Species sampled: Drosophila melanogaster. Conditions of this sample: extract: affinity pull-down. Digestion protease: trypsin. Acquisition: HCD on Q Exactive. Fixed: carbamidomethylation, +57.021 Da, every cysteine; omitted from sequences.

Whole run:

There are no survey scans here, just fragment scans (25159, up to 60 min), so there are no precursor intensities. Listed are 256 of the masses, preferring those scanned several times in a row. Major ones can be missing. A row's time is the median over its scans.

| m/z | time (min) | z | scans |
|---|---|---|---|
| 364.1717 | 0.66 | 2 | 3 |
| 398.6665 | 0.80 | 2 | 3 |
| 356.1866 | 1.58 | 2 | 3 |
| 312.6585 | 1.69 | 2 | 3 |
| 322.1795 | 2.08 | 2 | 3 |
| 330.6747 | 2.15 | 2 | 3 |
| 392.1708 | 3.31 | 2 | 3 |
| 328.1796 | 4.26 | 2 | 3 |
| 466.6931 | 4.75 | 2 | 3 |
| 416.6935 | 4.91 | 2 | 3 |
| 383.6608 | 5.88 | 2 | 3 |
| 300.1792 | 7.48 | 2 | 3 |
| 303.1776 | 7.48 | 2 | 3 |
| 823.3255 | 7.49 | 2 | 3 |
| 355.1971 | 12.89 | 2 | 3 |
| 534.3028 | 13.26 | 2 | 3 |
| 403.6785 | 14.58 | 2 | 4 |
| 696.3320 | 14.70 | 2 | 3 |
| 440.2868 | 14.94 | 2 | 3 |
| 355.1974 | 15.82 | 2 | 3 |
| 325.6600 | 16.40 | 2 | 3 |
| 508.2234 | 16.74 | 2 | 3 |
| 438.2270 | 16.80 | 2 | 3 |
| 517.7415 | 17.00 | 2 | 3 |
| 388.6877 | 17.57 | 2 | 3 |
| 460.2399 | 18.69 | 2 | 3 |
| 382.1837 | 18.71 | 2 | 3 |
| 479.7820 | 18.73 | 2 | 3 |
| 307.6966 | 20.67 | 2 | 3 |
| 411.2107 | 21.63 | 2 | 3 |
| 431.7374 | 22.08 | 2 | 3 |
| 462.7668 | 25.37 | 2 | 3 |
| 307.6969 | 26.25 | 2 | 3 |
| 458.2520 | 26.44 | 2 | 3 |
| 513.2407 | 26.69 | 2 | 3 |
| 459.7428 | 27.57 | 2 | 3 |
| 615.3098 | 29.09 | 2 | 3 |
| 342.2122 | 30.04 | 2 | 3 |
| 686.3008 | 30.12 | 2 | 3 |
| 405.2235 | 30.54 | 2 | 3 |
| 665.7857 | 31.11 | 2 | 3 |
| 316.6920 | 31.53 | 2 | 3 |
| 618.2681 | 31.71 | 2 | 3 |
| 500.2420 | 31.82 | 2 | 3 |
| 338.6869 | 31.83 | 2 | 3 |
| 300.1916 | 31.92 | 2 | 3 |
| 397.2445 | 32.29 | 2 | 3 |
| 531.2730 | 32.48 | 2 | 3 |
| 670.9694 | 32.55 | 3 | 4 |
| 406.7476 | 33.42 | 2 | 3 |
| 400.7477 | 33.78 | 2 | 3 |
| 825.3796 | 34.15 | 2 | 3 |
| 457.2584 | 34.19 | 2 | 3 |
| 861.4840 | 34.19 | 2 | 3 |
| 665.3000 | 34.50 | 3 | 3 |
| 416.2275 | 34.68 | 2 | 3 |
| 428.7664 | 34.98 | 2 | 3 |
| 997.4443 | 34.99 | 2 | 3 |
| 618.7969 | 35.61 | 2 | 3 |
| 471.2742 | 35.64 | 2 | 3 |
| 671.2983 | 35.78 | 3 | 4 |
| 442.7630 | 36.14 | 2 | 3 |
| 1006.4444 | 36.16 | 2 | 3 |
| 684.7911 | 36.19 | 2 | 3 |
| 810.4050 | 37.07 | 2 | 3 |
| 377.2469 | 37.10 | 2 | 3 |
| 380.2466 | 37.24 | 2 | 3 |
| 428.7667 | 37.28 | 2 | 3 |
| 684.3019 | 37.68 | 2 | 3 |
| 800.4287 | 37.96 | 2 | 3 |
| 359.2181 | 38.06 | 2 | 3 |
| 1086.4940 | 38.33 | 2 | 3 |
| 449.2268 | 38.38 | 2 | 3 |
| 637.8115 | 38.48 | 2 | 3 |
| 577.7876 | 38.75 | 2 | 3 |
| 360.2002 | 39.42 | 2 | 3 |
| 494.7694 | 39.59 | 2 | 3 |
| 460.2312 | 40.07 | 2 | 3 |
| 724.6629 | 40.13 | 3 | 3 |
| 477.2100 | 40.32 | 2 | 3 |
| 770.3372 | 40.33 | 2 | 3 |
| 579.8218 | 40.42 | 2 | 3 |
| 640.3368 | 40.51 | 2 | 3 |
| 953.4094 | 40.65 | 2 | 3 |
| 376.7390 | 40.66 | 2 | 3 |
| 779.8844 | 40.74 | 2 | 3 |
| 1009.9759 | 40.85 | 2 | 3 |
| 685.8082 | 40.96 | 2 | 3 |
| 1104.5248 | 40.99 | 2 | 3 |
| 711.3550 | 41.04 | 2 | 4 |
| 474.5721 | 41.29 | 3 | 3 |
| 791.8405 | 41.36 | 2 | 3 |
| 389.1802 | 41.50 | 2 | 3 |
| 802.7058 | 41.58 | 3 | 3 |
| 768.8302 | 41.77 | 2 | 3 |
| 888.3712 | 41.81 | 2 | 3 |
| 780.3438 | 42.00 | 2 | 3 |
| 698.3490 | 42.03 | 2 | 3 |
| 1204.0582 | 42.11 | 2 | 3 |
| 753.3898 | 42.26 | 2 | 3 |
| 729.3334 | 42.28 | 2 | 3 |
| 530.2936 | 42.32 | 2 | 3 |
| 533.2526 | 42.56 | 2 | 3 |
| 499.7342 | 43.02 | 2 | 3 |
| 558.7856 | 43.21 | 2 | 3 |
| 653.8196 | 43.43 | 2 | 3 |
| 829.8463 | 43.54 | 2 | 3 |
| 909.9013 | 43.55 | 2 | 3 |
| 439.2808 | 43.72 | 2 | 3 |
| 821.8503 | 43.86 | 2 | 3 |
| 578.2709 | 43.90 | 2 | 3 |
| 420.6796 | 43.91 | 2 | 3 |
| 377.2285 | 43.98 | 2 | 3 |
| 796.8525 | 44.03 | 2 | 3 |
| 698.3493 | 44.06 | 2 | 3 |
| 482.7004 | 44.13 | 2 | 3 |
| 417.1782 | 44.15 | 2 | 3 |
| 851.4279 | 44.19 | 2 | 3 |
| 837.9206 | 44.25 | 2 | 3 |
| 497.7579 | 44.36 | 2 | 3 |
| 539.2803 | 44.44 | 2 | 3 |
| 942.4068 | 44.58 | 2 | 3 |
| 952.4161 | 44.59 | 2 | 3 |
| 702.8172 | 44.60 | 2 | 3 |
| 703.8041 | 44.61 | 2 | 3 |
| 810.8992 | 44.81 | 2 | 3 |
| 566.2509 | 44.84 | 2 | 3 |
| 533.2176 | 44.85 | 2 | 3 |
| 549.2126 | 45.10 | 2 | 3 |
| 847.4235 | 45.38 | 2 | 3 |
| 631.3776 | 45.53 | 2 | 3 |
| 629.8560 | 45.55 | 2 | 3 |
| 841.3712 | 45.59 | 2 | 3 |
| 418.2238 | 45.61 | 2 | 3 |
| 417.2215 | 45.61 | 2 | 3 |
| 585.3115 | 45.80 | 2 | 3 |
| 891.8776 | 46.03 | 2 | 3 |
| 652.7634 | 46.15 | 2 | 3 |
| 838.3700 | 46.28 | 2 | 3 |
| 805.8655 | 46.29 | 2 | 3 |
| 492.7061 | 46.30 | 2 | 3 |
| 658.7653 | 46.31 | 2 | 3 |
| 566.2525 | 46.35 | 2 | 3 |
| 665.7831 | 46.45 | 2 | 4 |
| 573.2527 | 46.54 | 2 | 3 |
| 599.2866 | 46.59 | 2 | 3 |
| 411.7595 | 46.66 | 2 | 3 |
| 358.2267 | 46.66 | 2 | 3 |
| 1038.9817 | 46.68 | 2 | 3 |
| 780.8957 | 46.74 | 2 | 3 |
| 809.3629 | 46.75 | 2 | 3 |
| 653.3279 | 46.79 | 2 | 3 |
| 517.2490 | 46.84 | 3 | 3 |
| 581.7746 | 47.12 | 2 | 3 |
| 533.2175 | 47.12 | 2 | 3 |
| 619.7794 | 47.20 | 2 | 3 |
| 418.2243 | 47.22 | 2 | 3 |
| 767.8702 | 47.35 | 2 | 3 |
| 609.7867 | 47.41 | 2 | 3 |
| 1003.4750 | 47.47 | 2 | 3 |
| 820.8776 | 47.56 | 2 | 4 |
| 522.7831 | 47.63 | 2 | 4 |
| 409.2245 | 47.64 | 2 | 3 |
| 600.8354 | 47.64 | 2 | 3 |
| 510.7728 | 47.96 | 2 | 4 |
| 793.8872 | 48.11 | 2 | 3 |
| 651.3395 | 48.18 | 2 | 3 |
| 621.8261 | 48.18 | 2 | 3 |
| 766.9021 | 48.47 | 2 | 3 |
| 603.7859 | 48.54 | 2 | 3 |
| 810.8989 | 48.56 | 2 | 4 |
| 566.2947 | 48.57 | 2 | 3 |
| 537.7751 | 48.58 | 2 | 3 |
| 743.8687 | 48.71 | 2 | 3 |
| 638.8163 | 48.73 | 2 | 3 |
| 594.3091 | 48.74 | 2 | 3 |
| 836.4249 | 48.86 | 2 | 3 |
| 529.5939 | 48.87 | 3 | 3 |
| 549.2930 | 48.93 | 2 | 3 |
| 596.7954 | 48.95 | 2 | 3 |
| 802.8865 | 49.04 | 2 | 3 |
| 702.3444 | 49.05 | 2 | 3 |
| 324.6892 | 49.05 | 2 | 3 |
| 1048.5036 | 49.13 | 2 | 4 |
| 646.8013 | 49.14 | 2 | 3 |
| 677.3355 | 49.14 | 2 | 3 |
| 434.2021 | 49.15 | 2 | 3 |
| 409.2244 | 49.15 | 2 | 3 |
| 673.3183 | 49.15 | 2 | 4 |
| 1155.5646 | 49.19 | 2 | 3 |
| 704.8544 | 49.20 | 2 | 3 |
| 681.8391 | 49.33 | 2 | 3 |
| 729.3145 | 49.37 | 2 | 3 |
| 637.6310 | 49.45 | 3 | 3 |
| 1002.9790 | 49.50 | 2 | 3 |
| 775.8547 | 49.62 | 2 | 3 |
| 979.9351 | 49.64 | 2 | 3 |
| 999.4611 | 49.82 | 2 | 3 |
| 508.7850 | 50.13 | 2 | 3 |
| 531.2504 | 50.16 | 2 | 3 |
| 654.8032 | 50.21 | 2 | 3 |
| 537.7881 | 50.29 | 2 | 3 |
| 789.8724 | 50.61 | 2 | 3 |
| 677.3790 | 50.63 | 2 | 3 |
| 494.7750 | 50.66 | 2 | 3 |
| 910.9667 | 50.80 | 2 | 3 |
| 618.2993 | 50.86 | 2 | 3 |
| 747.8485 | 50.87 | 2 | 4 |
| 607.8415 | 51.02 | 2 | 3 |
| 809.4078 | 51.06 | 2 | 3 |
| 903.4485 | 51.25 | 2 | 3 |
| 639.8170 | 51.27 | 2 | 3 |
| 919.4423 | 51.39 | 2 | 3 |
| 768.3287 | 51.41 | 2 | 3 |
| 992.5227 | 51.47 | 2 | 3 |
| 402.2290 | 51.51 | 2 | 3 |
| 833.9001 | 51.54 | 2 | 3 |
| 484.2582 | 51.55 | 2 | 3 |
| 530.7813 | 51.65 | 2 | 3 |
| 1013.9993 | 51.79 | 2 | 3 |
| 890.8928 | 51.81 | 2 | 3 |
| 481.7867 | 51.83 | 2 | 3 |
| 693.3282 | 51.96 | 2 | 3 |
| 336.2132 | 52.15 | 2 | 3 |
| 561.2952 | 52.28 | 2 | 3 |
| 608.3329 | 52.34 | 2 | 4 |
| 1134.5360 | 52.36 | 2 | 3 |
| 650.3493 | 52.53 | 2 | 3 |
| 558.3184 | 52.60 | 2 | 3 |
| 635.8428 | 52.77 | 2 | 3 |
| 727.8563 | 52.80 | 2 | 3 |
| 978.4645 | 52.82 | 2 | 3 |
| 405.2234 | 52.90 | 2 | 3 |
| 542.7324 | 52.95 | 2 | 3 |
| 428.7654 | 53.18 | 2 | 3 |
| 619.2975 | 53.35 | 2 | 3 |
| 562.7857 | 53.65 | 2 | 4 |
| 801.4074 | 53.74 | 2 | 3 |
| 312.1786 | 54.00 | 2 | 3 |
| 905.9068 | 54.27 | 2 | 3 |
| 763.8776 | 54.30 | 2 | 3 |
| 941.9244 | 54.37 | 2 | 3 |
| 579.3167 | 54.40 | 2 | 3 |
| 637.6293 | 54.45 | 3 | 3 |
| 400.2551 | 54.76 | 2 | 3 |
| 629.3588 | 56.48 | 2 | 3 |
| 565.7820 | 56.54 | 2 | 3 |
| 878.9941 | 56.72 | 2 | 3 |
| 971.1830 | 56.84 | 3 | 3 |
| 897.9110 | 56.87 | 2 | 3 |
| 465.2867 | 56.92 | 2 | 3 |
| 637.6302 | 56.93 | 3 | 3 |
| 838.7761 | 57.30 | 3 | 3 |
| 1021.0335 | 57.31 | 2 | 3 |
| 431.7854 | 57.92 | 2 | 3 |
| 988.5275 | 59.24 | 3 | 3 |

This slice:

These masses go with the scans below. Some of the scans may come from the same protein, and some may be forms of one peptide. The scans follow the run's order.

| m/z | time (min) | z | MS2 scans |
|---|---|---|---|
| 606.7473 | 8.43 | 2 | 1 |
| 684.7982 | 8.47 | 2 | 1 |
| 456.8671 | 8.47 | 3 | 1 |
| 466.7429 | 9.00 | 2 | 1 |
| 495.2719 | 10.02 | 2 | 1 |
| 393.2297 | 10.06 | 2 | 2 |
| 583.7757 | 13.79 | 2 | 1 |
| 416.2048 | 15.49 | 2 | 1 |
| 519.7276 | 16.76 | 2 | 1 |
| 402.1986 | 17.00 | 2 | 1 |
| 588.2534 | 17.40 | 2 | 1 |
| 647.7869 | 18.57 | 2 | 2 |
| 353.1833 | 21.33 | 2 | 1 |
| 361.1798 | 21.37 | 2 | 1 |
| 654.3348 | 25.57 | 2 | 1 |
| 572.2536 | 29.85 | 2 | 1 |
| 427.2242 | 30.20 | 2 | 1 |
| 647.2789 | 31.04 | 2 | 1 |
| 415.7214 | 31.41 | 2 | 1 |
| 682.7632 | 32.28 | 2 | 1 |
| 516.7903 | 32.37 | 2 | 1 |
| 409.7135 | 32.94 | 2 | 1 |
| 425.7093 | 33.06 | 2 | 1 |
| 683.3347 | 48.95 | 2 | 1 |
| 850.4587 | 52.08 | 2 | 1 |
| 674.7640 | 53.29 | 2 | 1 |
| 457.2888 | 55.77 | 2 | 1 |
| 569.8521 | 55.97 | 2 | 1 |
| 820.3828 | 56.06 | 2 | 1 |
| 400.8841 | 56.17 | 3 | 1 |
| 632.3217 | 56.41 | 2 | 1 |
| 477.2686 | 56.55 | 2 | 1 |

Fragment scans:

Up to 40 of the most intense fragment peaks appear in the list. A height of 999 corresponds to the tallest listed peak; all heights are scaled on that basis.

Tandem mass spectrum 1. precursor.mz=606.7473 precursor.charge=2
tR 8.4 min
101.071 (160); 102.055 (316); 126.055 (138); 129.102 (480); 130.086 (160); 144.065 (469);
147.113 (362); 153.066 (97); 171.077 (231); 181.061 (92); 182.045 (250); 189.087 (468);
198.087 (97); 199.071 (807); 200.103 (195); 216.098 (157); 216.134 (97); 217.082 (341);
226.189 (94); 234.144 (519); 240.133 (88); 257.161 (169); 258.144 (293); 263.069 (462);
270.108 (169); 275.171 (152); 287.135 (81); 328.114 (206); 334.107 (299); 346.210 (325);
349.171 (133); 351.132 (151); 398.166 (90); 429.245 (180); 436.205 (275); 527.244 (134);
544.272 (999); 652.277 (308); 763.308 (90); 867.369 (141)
Assigned peaks:
101.07  imm Q
102.06  imm E
129.10  y1-H2O
130.09  y1-NH3
147.11  y1
189.09  a2
199.07  b2-H2O
216.13  y2-H2O
217.08  b2
234.14  y2
328.11  b3-H2O
349.17  y3
436.21  y4
652.28  y6
763.31  y7-NH3
867.37  y8
Matches:
1) DTESQSESDSK (0.99)
Protein: Coatomer subunit alpha (alphaCOP, O77285)

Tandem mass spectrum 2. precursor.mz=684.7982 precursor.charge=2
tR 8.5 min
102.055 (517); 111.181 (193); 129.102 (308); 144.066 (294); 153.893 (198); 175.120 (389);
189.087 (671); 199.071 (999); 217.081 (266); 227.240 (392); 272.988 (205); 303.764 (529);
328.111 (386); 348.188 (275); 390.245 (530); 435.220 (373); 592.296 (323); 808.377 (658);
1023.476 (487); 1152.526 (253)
Compared with scan 1, the neutral mass is about 156.10 Da heavier. Shared peaks include scan 1's b2. Shifted by that mass: that scan's y2 to 390.25 (y3 here), y4 to 592.30 (y5 here), y6 to 808.38 (y7 here), y8 to 1023.48 (y9 here).
Assigned peaks:
102.06  imm E
175.12  y1
189.09  a2
199.07  b2-H2O
217.08  b2
328.11  b3-H2O
390.25  y3
592.30  y5
808.38  y7
1023.48  y9
1152.53  y10
Matches:
1) DTESQSESDSKR (0.99)
Protein: Coatomer subunit alpha (alphaCOP, O77285)

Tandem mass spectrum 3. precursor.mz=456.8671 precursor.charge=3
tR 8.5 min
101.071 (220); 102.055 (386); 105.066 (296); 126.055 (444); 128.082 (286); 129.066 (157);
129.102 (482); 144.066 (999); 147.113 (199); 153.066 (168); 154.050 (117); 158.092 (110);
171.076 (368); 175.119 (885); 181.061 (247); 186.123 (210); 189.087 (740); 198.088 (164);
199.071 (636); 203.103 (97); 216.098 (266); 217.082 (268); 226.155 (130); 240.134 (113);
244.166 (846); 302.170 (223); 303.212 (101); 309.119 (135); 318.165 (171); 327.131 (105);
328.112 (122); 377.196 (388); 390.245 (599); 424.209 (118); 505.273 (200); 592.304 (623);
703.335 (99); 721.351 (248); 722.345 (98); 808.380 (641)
Same neutral mass as scan 2, in a different charge state and at about the same time. Recurring here: that scan's b2, y1, y3, y5 and y7.
Assigned peaks:
101.07  imm Q
102.06  imm E
158.09  y1-NH3
175.12  y1
189.09  a2
198.09  internal SQ-H2O
199.07  b2-H2O
216.10  internal SQ
217.08  b2
303.21  y2
328.11  b3-H2O
390.25  y3
505.27  y4
592.30  y5
703.34  y6-H2O
721.35  y6
808.38  y7
Matches:
1) DTESQSESDSKR (0.99)
Protein: Coatomer subunit alpha (alphaCOP, O77285)

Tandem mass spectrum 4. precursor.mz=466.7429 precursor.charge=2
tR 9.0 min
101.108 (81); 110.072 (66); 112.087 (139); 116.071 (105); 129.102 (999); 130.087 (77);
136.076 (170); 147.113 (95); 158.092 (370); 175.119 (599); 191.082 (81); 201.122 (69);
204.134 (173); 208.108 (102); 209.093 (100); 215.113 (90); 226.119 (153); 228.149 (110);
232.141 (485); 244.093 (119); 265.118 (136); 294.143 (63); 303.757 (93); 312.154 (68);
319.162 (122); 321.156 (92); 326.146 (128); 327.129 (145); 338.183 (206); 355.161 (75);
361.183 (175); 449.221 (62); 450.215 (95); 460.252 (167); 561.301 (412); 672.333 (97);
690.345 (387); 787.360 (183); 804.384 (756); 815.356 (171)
Assigned peaks:
101.11  a1
112.09  imm R-NH3
158.09  y1-NH3
175.12  y1
201.12  internal TV
215.11  y2-NH3
226.12  b2-NH3
232.14  y2
244.09  internal NE
355.16  b3-NH3
361.18  y3
460.25  y4
561.30  y5
672.33  y6-H2O
690.35  y6
787.36  y7-NH3
804.38  y7
Matches:
1) KNETVEGR (0.99)
Protein: Fatty acyl-CoA reductase (Sgp, Q9VLJ7)

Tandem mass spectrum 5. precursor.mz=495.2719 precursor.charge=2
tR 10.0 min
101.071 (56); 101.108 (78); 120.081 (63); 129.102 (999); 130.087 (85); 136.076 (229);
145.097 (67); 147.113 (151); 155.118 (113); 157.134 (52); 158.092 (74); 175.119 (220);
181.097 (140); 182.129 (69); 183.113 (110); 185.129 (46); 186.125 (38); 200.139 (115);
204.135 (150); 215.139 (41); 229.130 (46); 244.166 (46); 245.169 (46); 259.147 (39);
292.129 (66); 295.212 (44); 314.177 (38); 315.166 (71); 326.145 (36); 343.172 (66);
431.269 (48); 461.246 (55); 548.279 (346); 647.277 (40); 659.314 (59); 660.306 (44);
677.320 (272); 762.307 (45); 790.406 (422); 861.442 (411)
Assigned peaks:
101.11  a1
157.13  internal AL-CO
158.09  y1-NH3
175.12  y1
182.13  b2-H2O
183.11  b2-NH3
185.13  internal AL
200.14  b2
229.13  y2-NH3
295.21  b3-H2O
343.17  y3-NH3
461.25  y4
548.28  y5
659.31  y6-H2O
677.32  y6
790.41  y7
861.44  y8
Matches:
1) KALESTNAR (0.99)
Protein: Large ribosomal subunit protein eL30 (B5RIJ9)

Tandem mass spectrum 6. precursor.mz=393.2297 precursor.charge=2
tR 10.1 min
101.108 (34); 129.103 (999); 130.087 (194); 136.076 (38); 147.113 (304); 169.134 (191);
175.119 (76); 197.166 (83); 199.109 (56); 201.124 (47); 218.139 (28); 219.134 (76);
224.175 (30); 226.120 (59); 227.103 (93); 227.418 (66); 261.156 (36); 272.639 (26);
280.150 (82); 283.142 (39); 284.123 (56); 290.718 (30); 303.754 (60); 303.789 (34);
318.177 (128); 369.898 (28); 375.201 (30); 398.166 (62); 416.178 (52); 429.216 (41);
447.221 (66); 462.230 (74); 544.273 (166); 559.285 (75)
Assigned peaks:
101.11  a1
129.10  y1-H2O
130.09  y1-NH3
147.11  y1
224.18  b2-H2O
261.16  y2
272.64  y5++
284.12  internal PEG
318.18  y3
398.17  internal PEGN
447.22  y4
544.27  y5
Matches:
1) KLPEGNK (0.99)
Protein: Cytochrome P450 4g1 (Cyp4g1, Q9V3S0)

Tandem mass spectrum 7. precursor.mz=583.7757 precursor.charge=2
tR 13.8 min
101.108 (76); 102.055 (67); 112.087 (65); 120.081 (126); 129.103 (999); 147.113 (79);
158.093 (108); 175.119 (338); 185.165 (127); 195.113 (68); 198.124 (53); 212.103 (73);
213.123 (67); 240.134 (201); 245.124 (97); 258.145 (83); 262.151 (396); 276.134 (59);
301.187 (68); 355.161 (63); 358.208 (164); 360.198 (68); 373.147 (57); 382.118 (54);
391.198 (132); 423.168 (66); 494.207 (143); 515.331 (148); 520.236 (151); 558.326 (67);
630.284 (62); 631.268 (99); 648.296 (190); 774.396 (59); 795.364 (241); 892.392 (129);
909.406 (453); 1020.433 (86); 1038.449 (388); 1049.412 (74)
Assigned peaks:
101.11  a1
102.06  imm E
112.09  imm R-NH3
120.08  imm F
158.09  y1-NH3
175.12  y1
240.13  b2-H2O
245.12  y2-NH3
258.15  b2
262.15  y2
276.13  internal FQ
355.16  b3-NH3
391.20  y3
520.24  y4
630.28  b5-NH3
631.27  y5-NH3
648.30  y5
795.36  y6
909.41  y7
1020.43  y8-H2O
1038.45  y8
Matches:
1) KENFQEESR (0.99)
Protein: Cytochrome P450 4g1 (Cyp4g1, Q9V3S0)

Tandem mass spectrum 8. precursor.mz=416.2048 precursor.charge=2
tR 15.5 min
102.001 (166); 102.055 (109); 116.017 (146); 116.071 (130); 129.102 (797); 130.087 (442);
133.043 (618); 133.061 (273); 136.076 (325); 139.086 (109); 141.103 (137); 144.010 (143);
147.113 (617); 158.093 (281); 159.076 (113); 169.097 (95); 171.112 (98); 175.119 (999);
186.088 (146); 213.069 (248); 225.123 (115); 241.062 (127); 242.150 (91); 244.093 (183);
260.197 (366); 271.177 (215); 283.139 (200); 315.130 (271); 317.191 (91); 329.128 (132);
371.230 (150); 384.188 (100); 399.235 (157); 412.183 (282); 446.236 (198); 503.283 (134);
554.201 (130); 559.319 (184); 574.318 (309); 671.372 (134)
Assigned peaks:
102.06  imm E
129.10  y1-H2O
130.09  y1-NH3
133.04  a1
147.11  y1
260.20  y2
283.14  internal PAN
315.13  internal ANE
329.13  b3
371.23  y3-H2O
412.18  internal PANE
503.28  y4
554.20  b5-H2O
574.32  y5
671.37  y6
Matches:
1) CPANELK (0.99)
Protein: Probable cytochrome P450 12a4, mitochondrial (Cyp12a4, Q9VE00)

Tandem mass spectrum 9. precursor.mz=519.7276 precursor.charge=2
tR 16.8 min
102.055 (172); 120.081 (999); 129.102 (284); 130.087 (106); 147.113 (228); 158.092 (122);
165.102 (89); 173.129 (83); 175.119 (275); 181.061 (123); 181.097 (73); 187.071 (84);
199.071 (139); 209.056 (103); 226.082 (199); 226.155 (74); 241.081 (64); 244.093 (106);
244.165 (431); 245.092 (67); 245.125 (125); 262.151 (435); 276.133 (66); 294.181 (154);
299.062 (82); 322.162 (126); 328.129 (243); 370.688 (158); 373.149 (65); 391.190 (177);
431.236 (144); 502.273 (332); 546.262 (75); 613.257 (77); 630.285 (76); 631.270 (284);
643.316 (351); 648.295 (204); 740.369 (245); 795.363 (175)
Compared with scan 7, this peptide measures about 128.10 Da lighter. The peaks in common include scan 7's y1, y2, y3, y5 and y6.
Assigned peaks:
102.06  a1
120.08  imm F
158.09  y1-NH3
175.12  y1
226.08  b2-H2O
244.09  b2
245.13  y2-NH3
262.15  y2
276.13  internal FQ
373.15  b3-H2O
391.19  y3
630.29  y5-H2O
631.27  y5-NH3
648.30  y5
795.36  y6
Matches:
1) ENFQEESR (0.99)
Protein: Cytochrome P450 4g1 (Cyp4g1, Q9V3S0)
Likely interfering peptide: EGIPPDQQR, charge 2, m/z 520.26; its peaks: b2 187.07, y3 431.24, y4 546.26, y5 643.32, y6 740.37

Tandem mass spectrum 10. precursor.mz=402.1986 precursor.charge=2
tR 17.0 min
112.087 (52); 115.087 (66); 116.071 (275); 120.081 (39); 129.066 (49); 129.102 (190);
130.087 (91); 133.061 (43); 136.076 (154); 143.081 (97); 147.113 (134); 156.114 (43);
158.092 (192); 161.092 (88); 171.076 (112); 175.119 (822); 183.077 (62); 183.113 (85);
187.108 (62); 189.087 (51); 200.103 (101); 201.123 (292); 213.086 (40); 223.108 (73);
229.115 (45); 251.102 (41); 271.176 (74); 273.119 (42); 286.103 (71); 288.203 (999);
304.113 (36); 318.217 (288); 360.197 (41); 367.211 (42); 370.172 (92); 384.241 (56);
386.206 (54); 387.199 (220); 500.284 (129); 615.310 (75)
Assigned peaks:
112.09  imm R-NH3
158.09  y1-NH3
161.09  a2
171.08  b2-H2O
175.12  y1
189.09  b2
273.12  y2-NH3
286.10  b3-H2O
304.11  b3
370.17  y3-NH3
387.20  y3
500.28  y4
615.31  y5
Matches:
1) STDIPDR (0.95)
Protein: Serine/threonine-protein kinase polo (polo, P52304)

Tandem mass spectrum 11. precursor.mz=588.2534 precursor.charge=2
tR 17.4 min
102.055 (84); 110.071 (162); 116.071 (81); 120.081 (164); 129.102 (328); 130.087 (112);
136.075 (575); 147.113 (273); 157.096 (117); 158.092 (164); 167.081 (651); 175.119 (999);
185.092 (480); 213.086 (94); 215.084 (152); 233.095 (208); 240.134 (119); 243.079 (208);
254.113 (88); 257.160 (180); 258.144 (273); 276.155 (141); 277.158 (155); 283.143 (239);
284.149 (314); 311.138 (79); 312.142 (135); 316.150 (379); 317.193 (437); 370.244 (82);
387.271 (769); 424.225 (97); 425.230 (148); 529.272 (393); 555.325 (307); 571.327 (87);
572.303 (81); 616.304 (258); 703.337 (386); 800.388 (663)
Assigned peaks:
102.06  a1
158.09  y1-NH3
175.12  y1
233.10  a2
243.08  b2-H2O
317.19  y3
529.27  y5
616.30  y6
703.34  y7
800.39  y8
Matches:
1) EMDPSSPDAAR (0.99)
Protein: Xylulose kinase (Dmel\CG3534, Q9VEQ0)

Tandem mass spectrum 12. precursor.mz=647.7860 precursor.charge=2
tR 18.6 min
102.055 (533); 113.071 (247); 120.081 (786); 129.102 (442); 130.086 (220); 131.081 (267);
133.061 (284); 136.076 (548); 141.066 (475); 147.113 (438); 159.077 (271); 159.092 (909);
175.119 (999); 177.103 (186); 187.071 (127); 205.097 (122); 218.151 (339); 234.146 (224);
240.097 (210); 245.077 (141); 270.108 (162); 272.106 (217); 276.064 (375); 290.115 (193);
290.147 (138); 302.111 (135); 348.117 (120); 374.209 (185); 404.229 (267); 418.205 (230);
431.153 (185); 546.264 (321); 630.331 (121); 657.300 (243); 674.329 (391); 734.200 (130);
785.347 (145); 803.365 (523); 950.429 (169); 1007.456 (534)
Assigned peaks:
102.06  imm E
120.08  imm F
131.08  a2
141.07  b2-H2O
159.08  b2
175.12  y1
177.10  internal GF-CO
187.07  internal EG
205.10  internal GF
270.11  b3-H2O
290.15  y2
418.21  y3
546.26  y4
657.30  y5-NH3
674.33  y5
785.35  y6-H2O
803.37  y6
950.43  y7
1007.46  y8
Matches:
1) GTEGFEQQQDR (0.99)
Protein: Glutamate decarboxylase (Gad1, P20228)

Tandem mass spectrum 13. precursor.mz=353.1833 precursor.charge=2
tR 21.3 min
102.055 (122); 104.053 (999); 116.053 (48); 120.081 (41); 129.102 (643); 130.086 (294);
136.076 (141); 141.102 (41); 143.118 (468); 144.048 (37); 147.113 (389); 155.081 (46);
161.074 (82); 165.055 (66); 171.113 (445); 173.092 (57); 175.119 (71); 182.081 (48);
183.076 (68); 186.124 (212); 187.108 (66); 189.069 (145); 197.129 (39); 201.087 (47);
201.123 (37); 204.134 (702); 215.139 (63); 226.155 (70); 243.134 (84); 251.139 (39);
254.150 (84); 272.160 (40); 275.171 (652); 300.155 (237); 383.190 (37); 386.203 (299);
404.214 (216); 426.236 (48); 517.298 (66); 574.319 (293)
Assigned peaks:
102.06  imm E
104.05  imm M
129.10  y1-H2O
130.09  y1-NH3
143.12  internal GL-CO
147.11  y1
161.07  a2
171.11  internal GL
173.09  internal EA-CO
183.08  internal EA-H2O
186.12  y2-H2O
187.11  y2-NH3
189.07  b2
201.09  internal EA
204.13  y2
215.14  internal LE-CO
243.13  internal LE
275.17  y3
300.16  internal GLE
386.20  y4-H2O
404.21  y4
517.30  y5
574.32  y6
Matches:
1) MGLEAGK (0.99)
Protein: Cytochrome P450 4g1 (Cyp4g1, Q9V3S0)

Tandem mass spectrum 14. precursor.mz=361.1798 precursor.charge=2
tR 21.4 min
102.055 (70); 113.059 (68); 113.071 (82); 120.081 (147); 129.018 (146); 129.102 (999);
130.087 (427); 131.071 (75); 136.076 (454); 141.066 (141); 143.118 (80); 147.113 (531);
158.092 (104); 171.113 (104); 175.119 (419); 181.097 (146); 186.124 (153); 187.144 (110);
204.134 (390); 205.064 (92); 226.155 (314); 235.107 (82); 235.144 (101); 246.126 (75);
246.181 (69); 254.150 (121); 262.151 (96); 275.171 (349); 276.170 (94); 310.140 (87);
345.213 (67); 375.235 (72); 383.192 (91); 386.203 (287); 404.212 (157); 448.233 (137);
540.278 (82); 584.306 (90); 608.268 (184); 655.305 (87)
Against scan 13, this peptide measures about 15.99 Da heavier. Shared peaks include that scan's y1, y2, y3 and y4. Shifted by that mass: that scan's b2 to 205.06.
Assigned peaks:
102.06  imm E
129.10  y1-H2O
130.09  y1-NH3
141.07  b2-CH4SO
147.11  y1
186.12  y2-H2O
204.13  y2
205.06  b2
254.15  b3-CH4SO
275.17  y3
383.19  b4-CH4SO
386.20  y4-H2O
404.21  y4
Matches:
1) M[+15.9949]GLEAGK (0.99)
Protein: Cytochrome P450 4g1 (Cyp4g1, Q9V3S0)

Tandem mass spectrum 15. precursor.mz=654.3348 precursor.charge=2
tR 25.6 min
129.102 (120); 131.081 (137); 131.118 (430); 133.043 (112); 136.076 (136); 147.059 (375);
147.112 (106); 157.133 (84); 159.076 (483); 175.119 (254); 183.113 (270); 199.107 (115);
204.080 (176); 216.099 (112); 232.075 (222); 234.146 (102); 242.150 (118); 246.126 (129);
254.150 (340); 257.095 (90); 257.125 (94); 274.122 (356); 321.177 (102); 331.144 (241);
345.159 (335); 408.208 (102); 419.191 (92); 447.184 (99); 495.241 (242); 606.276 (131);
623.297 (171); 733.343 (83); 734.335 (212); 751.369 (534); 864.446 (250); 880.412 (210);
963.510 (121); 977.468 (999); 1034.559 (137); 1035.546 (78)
Assigned peaks:
129.10  y1-H2O
133.04  imm C(cam)
147.11  y1
234.15  y2
246.13  a2
274.12  b2
321.18  y3
331.14  internal CAV
345.16  b3
408.21  y4
495.24  y5
606.28  y6-NH3
623.30  y6
733.34  y7-H2O
734.34  y7-NH3
751.37  y7
864.45  y8
963.51  y9
1034.56  y10
Matches:
1) ICAVIQQSSSSK (0.99)
Protein: SD01848p (CPT2, Q8MQY1)

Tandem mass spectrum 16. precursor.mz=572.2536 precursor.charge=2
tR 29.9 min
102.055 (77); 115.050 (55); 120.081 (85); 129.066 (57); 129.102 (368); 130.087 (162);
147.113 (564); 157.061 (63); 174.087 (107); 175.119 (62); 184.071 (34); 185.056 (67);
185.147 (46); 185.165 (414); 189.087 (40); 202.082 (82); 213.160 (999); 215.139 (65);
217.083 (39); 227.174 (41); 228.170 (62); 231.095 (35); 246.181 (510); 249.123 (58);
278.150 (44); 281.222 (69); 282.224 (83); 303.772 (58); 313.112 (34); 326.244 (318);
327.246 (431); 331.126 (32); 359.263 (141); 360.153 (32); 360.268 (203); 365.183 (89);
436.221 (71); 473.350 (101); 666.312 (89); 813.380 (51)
Assigned peaks:
102.06  imm E
120.08  imm F
129.10  y1-H2O
130.09  y1-NH3
147.11  y1
174.09  a2
184.07  b2-H2O
185.06  b2-NH3
202.08  b2
278.15  y2
313.11  b3-H2O
331.13  b3
365.18  y3
436.22  y4
666.31  y6
813.38  y7
Matches:
1) NSEFTEASMK (0.99)
Protein: Probable cytochrome P450 12a4, mitochondrial (Cyp12a4, Q9VE00)

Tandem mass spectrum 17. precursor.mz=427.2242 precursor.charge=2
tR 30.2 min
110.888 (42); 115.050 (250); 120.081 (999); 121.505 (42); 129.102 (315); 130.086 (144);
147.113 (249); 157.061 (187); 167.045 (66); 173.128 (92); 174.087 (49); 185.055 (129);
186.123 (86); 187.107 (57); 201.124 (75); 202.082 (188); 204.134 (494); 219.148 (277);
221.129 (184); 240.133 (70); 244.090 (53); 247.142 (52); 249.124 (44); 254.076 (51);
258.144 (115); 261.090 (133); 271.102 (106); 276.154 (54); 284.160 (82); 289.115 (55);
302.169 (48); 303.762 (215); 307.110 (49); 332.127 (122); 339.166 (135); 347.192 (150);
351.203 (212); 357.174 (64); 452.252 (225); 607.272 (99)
Assigned peaks:
120.08  imm F
129.10  y1-H2O
130.09  y1-NH3
147.11  y1
173.13  internal SI-CO
174.09  a2
185.06  b2-NH3
186.12  y2-H2O
187.11  y2-NH3
201.12  internal SI
202.08  b2
204.13  y2
221.13  internal TF-CO
249.12  internal TF
271.10  b3-H2O
284.16  internal SIT-H2O
289.12  b3
302.17  internal SIT
351.20  y3
452.25  y4
Matches:
1) SNSITFGK (0.99)
Protein: Fatty acyl-CoA reductase (Sgp, Q9VLJ7)

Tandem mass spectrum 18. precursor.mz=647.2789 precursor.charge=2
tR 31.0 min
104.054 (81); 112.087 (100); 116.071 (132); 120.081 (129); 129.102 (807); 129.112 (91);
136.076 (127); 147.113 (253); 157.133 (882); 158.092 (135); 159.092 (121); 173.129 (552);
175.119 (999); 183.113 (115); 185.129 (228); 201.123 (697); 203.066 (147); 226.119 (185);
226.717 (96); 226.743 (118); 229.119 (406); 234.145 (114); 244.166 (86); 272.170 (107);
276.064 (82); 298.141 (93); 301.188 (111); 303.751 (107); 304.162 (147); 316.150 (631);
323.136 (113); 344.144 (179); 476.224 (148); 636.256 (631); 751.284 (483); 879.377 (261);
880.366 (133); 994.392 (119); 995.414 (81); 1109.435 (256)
Assigned peaks:
112.09  imm R-NH3
129.11  imm R
157.13  a2
158.09  y1-NH3
159.09  imm W
175.12  y1
185.13  b2
201.12  internal LD-CO
229.12  internal LD
276.06  internal DC
344.14  internal LDD
476.22  y3
636.26  y4
751.28  y5
879.38  y6
1109.44  y8
Matches:
1) ALDDKDCWDR (0.99)
Protein: Coatomer subunit alpha (alphaCOP, O77285)

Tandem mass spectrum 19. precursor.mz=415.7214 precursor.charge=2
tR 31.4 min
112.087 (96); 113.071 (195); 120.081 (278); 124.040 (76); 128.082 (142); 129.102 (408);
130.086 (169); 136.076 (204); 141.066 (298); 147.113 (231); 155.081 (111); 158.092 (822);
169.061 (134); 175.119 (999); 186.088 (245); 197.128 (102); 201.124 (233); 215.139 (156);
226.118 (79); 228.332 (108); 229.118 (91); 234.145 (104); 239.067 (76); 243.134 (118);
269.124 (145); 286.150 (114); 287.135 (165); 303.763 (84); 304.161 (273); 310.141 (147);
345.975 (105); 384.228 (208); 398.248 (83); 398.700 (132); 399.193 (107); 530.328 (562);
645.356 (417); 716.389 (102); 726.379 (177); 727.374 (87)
Assigned peaks:
112.09  imm R-NH3
158.09  a2
169.06  b2-NH3
175.12  y1
186.09  b2
201.12  internal DL-CO
215.14  internal LE-CO
229.12  internal DL
243.13  internal LE
286.15  y2-H2O
287.14  y2-NH3
304.16  y2
530.33  y4
645.36  y5
716.39  y6
Matches:
1) NADLLER (0.99)
Protein: SD01848p (CPT2, Q8MQY1)

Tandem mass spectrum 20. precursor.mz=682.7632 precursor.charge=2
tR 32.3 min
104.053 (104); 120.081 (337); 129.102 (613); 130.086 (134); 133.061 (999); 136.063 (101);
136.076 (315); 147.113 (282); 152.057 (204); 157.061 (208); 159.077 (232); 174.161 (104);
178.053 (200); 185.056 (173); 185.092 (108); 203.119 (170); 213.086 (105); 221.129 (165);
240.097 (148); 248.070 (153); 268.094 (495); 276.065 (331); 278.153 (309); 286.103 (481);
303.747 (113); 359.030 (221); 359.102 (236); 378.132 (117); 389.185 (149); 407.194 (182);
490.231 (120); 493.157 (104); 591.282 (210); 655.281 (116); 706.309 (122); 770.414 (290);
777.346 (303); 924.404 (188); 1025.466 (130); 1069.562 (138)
Assigned peaks:
104.05  imm M
120.08  imm F
129.10  y1-H2O
130.09  y1-NH3
147.11  y1
248.07  a2
276.07  b2
278.15  y2
359.10  b3-H2O
378.13  internal TM[+15.9949]E
389.19  y3-H2O
407.19  y3
490.23  y4-CH4SO
493.16  internal DTM[+15.9949]E
591.28  y5-CH4SO
655.28  y5
706.31  y6-CH4SO
777.35  y7-CH4SO
1025.47  y9-CH4SO
Matches:
1) DCTFADTM[+15.9949]EMK (0.99)
Protein: Cytochrome P450 4g1 (Cyp4g1, Q9V3S0)

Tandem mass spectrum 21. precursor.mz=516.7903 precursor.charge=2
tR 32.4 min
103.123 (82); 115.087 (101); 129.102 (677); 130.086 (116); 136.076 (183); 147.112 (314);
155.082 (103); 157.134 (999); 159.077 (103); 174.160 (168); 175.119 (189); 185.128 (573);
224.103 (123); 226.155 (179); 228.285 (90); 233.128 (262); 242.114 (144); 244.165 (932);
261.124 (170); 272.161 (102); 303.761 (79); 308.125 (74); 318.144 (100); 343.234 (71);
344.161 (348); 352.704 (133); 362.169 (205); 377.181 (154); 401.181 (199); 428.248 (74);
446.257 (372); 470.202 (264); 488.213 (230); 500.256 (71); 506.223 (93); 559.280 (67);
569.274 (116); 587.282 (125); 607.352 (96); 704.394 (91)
Assigned peaks:
129.10  y1-H2O
130.09  y1-NH3
136.08  imm Y
147.11  y1
155.08  internal GP
157.13  a2
159.08  internal AS
185.13  b2
224.10  internal SGP-H2O
226.16  y2-H2O
233.13  internal PY-CO
242.11  internal SGP
244.17  y2
261.12  internal PY
272.16  b3
318.14  internal GPY
343.23  y3
344.16  internal PYT-H2O
352.70  y6++
362.17  internal PYT
607.35  y5
704.39  y6
Matches:
1) LASGPYTVPK (0.99)
Protein: Cytochrome P450 4g1 (Cyp4g1, Q9V3S0)

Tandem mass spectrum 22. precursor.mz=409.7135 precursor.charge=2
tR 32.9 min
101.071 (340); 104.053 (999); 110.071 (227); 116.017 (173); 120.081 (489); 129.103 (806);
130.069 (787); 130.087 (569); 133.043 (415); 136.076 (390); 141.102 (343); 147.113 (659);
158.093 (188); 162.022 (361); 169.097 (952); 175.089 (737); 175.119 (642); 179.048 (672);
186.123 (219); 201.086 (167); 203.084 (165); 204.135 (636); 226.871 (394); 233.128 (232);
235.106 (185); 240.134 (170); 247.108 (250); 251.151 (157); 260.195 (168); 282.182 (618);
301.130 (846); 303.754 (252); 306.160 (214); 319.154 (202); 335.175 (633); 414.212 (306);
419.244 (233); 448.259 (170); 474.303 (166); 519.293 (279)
Assigned peaks:
104.05  imm M
129.10  y1-H2O
130.09  y1-NH3
147.11  y1
175.09  a2
186.12  y2-H2O
203.08  b2
204.14  y2
240.13  internal APA
282.18  internal PAL
335.18  y3
448.26  y4
519.29  y5
Matches:
1) MAPALMGK (0.90)
Protein: Fatty acyl-CoA reductase (Sgp, Q9VLJ7)

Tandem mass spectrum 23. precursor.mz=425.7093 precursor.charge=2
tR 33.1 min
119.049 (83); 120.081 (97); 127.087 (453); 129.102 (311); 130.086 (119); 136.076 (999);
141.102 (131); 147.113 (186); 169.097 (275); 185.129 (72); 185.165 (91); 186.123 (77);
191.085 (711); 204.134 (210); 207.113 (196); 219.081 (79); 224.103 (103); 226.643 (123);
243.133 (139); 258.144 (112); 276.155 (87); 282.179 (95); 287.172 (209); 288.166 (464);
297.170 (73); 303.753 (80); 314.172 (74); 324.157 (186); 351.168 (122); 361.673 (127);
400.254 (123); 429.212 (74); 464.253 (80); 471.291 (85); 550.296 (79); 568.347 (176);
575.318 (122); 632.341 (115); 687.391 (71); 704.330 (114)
Assigned peaks:
129.10  y1-H2O
130.09  y1-NH3
147.11  y1
186.12  y2-H2O
191.09  a2
204.13  y2
219.08  b2
282.18  internal PAL
287.17  y3-CH4SO
351.17  y3
400.25  y4-CH4SO
464.25  y4
471.29  y5-CH4SO
568.35  y6-CH4SO
632.34  y6
Matches:
1) M[+15.9949]APALM[+15.9949]GK (0.90)
Protein: Fatty acyl-CoA reductase (Sgp, Q9VLJ7)

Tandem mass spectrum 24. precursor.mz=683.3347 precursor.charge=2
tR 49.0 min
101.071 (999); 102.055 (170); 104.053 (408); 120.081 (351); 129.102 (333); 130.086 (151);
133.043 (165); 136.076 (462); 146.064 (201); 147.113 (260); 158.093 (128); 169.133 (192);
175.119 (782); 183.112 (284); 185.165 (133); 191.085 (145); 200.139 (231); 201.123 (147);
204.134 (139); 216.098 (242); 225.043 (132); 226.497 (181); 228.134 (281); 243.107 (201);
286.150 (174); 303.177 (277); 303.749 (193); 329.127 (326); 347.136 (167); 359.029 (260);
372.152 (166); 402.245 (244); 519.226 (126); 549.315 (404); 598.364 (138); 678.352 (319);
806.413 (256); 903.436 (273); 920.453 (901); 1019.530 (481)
Assigned peaks:
101.07  imm Q
102.06  imm E
104.05  imm M
120.08  imm F
158.09  y1-NH3
175.12  y1
191.09  a2
200.14  internal QV-CO
216.10  internal SQ
228.13  internal QV
243.11  internal NQ
286.15  y2-NH3
303.18  y2
329.13  b3-H2O
347.14  b3
372.15  internal NQE
402.25  y3
549.32  y4
678.35  y5
806.41  y6
903.44  y7-NH3
920.45  y7
1019.53  y8
Matches:
1) MSQVNQEFVQR (0.99)
Protein: Probable cytochrome P450 12a4, mitochondrial (Cyp12a4, Q9VE00)

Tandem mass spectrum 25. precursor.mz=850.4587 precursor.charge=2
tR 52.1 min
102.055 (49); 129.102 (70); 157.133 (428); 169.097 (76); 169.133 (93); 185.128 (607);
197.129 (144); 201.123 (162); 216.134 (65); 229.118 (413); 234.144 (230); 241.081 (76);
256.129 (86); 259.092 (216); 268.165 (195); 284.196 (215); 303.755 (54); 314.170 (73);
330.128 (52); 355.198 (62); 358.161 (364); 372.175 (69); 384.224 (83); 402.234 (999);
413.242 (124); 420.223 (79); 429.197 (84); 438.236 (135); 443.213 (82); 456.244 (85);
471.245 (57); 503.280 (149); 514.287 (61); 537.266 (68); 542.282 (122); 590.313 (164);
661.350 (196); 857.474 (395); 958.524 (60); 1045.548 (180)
Assigned peaks:
102.06  imm E
129.10  y1-H2O
157.13  a2
169.10  internal PA
169.13  internal PV-CO
185.13  b2
197.13  internal PV
201.12  internal IS
216.13  y2-H2O
229.12  internal VE
234.14  y2
241.08  internal EE-H2O
256.13  internal PAS
259.09  internal EE
268.17  internal PVA
284.20  b3
355.20  internal PVAS
358.16  internal VEE
372.18  internal EEI
384.22  y4-H2O
402.23  y4
413.24  b4
456.24  internal PVAST
471.25  y10-NH3++
503.28  y5
514.29  a5
542.28  b5
590.31  y6
661.35  y7
857.47  y9
958.52  y10
1045.55  y11
Matches:
1) AIVEEISTPVASTPASK (0.99)
Protein: Cytochrome P450 4g1 (Cyp4g1, Q9V3S0)

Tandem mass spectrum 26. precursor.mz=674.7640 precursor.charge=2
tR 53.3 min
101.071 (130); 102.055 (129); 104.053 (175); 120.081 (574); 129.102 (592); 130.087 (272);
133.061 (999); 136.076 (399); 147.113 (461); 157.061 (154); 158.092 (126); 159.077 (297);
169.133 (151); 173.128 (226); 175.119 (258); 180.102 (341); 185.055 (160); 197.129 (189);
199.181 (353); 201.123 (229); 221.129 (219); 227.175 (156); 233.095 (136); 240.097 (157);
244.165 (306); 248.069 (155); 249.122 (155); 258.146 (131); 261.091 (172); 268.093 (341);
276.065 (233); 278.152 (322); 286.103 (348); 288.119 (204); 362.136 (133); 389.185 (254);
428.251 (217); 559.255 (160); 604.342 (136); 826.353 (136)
Against scan 20, this peptide measures about 16.00 Da lighter. Recurring here: scan 20's b2, y1 and y2.
Assigned peaks:
102.06  imm E
104.05  imm M
120.08  imm F
129.10  y1-H2O
130.09  y1-NH3
147.11  y1
248.07  a2
276.07  b2
278.15  y2
288.12  internal ADT
362.14  internal TME
389.19  y3-H2O
Matches:
1) DCTFADTMEMK (0.90)
Protein: Cytochrome P450 4g1 (Cyp4g1, Q9V3S0)

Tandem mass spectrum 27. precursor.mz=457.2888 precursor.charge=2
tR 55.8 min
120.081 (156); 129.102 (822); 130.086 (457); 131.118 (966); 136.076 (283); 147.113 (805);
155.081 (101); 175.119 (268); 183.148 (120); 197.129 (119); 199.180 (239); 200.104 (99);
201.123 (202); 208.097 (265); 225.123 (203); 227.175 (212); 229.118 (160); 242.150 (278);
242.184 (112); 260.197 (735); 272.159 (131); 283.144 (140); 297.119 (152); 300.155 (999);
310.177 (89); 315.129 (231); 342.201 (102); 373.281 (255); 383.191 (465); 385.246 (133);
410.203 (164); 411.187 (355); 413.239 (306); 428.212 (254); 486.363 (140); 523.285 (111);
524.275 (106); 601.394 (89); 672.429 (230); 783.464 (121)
Assigned peaks:
129.10  y1-H2O
130.09  y1-NH3
147.11  y1
225.12  b2-NH3
242.15  b2
242.18  y2-H2O
260.20  y2
300.16  internal ADI
315.13  internal QAD
342.20  internal DII
373.28  y3
410.20  b4-H2O
411.19  b4-NH3
413.24  internal ADII
428.21  b4
486.36  y4
523.29  b5-H2O
524.28  b5-NH3
601.39  y5
672.43  y6
783.46  y7-NH3
Matches:
1) LQADIILK (0.98)
Protein: Cytochrome P450 4g1 (Cyp4g1, Q9V3S0) (or a close relative)

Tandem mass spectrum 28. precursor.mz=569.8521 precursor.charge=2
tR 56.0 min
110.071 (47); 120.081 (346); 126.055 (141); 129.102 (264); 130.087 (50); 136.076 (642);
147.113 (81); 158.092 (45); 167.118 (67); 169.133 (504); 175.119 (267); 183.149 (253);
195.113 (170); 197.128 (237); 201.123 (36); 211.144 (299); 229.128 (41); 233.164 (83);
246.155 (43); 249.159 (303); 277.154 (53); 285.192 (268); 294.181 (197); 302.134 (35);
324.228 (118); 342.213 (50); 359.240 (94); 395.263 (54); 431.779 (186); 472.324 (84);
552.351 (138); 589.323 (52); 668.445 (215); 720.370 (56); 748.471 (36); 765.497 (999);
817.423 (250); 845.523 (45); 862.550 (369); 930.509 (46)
Assigned peaks:
136.08  imm Y
158.09  y1-NH3
167.12  internal PP-CO
169.13  internal PV-CO
175.12  y1
183.15  internal PL-CO
195.11  internal PP
197.13  internal PV
211.14  internal PL
229.13  y2-NH3
246.16  y2
249.16  a2
277.15  b2
285.19  y5++
294.18  internal PPV
324.23  internal PLI
342.21  y3-NH3
359.24  y3
395.26  internal PLIA
431.78  y8++
472.32  y4
552.35  y5-NH3
668.45  y6
748.47  y7-NH3
765.50  y7
845.52  y8-NH3
862.55  y8
Matches:
1) LYPPVPLIAR (0.99)
Protein: Cytochrome P450 4g1 (Cyp4g1, Q9V3S0)

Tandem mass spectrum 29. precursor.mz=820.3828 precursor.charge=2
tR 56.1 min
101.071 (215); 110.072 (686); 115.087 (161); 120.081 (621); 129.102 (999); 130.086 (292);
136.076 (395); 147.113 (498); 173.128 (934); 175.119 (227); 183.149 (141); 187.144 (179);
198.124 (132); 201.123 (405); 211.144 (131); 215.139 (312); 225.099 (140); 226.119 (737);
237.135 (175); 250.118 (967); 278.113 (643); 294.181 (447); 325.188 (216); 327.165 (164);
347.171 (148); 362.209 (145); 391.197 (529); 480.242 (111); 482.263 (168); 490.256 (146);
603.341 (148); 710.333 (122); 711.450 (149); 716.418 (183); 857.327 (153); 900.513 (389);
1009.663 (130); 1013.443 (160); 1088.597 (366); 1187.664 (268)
Assigned peaks:
110.07  imm H
120.08  imm F
129.10  y1-H2O
130.09  y1-NH3
136.08  imm Y
147.11  y1
225.10  internal HS
237.14  internal VH
250.12  a2
278.11  b2
294.18  y2
391.20  b3
480.24  y4
710.33  y6
1013.44  y9
Matches:
1) NYIVHSTDTEADFK (0.99)
Protein: Cytochrome P450 4g1 (Cyp4g1, Q9V3S0)

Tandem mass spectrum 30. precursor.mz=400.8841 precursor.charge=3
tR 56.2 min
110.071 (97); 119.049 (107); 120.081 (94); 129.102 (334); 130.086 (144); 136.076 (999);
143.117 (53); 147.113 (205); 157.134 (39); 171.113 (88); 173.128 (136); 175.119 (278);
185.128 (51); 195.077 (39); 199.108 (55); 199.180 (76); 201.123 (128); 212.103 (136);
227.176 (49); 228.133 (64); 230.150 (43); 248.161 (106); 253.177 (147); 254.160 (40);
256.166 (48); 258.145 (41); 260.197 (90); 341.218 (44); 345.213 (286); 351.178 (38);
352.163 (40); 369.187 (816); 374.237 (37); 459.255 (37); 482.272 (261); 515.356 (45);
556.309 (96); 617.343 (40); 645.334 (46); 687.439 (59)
Assigned peaks:
129.10  y1-H2O
130.09  y1-NH3
136.08  imm Y
147.11  y1
171.11  internal PT-CO
199.11  internal PT
212.10  internal PN
230.15  y2-H2O
248.16  y2
254.16  b2
345.21  y3
351.18  b3-H2O
352.16  b3-NH3
369.19  b3
459.26  y4
482.27  b4
556.31  y5
617.34  a5
645.33  b5
Matches:
1) RPDIYPNPTK (0.99)
Protein: Cytochrome P450 4g1 (Cyp4g1, Q9V3S0)

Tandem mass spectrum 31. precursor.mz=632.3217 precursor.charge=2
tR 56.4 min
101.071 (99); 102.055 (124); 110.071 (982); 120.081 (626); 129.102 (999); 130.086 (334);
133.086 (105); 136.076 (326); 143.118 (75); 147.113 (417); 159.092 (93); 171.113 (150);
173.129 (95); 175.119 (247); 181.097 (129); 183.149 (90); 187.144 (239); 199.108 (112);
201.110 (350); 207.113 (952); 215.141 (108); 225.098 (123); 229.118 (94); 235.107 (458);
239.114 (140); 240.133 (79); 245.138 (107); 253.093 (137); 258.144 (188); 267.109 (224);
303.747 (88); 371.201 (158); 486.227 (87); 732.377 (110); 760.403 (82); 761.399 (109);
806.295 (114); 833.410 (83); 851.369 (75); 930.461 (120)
Assigned peaks:
110.07  imm H
120.08  imm F
129.10  y1-H2O
130.09  y1-NH3
147.11  y1
171.11  internal PT-CO
181.10  internal PT-H2O
199.11  internal PT
207.11  a2
225.10  internal HS
235.11  b2
253.09  internal DH
371.20  y3
486.23  y4
760.40  b7-H2O
833.41  y7
930.46  y8
Matches:
1) SFVPTFVDHSK (0.99)
Protein: Cytochrome P450 4g1 (Cyp4g1, Q9V3S0)

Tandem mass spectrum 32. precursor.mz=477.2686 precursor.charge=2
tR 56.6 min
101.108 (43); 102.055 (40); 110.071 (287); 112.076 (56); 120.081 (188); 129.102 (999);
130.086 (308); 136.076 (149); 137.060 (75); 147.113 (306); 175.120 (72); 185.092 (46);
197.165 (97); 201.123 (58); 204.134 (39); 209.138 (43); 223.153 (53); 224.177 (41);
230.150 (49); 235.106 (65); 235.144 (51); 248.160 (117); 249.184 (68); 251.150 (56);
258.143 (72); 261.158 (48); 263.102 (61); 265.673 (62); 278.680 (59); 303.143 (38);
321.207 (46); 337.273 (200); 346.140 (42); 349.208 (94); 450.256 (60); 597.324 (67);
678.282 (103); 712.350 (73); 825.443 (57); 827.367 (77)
Assigned peaks:
101.11  a1
120.08  imm F
129.10  y1-H2O
130.09  y1-NH3
147.11  y1
224.18  b2-H2O
230.15  y2-H2O
248.16  y2
349.21  y3
450.26  y4
597.32  y5
712.35  y6
Matches:
1) KLDFTTTK (0.99)
Protein: Coatomer subunit alpha (alphaCOP, O77285)

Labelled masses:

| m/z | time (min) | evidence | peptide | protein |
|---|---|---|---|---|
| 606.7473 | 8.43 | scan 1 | DTESQSESDSK | alphaCOP |
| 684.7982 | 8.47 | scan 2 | DTESQSESDSKR | alphaCOP |
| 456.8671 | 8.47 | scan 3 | DTESQSESDSKR | alphaCOP |
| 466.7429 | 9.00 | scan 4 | KNETVEGR | Sgp |
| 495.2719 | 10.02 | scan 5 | KALESTNAR | Large ribosomal subunit protein eL30 (B5RIJ9) |
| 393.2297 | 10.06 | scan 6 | KLPEGNK | Cyp4g1 |
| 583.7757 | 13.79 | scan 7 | KENFQEESR | Cyp4g1 |
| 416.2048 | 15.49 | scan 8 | CPANELK | Cyp12a4 |
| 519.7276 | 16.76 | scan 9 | ENFQEESR | Cyp4g1 |
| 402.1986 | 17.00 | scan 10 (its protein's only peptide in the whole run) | STDIPDR | polo (rests on one peptide) |
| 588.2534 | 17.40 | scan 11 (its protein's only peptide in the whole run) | EMDPSSPDAAR | Xylulose kinase (Q9VEQ0) (rests on one peptide) |
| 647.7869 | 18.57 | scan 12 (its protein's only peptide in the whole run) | GTEGFEQQQDR | Gad1 (rests on one peptide) |
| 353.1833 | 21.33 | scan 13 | MGLEAGK | Cyp4g1 |
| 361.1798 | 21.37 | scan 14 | M[+15.9949]GLEAGK | Cyp4g1 |
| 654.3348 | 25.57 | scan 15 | ICAVIQQSSSSK | CPT2 |
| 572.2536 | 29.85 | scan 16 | NSEFTEASMK | Cyp12a4 |
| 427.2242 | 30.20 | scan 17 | SNSITFGK | Sgp |
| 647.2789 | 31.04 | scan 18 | ALDDKDCWDR | alphaCOP |
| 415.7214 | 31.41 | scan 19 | NADLLER | CPT2 |
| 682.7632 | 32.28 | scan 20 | DCTFADTM[+15.9949]EMK | Cyp4g1 |
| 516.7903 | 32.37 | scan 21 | LASGPYTVPK | Cyp4g1 |
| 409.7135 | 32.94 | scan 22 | MAPALMGK | Sgp |
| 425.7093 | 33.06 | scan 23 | M[+15.9949]APALM[+15.9949]GK | Sgp |
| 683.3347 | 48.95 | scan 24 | MSQVNQEFVQR | Cyp12a4 |
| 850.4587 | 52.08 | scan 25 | AIVEEISTPVASTPASK | Cyp4g1 |
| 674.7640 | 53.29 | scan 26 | DCTFADTMEMK | Cyp4g1 |
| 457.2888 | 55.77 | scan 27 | LQADIILK | Cyp4g1 (or a close relative) |
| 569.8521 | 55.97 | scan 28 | LYPPVPLIAR | Cyp4g1 |
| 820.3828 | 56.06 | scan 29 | NYIVHSTDTEADFK | Cyp4g1 |
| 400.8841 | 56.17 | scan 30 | RPDIYPNPTK | Cyp4g1 |
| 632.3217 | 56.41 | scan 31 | SFVPTFVDHSK | Cyp4g1 |
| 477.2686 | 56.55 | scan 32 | KLDFTTTK | alphaCOP |

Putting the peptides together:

- Scans 1, 2, 3, 18 and 32: 4 peptides of Coatomer subunit alpha (alphaCOP, O77285). These scans cover residues 346-353, 401-412 and 666-675 of its 1234 residues.
- Scans 4, 17, 22 and 23: 3 peptides of Fatty acyl-CoA reductase (Sgp, Q9VLJ7). These scans cover residues 48-55, 194-201 and 322-329 of its 523 residues.
- Scans 6, 7, 9, 13, 14, 20, 21, 25, 26, 27, 28, 29, 30 and 31: 12 peptides of Cytochrome P450 4g1 (Cyp4g1, Q9V3S0). These scans cover residues 166-176, 182-188, 213-219, 277-302, 397-407, 419-428, 436-445, 459-468 and 517-538 of its 556 residues. 1 of the peptides could also come from a close relative.
- Scans 8, 16 and 24: 3 peptides of Probable cytochrome P450 12a4, mitochondrial (Cyp12a4, Q9VE00). These scans cover residues 178-188, 371-380 and 459-465 of its 536 residues.
- Scans 15 and 19: 2 peptides of SD01848p (CPT2, Q8MQY1). These scans cover residues 339-345 and 684-695 of its 696 residues.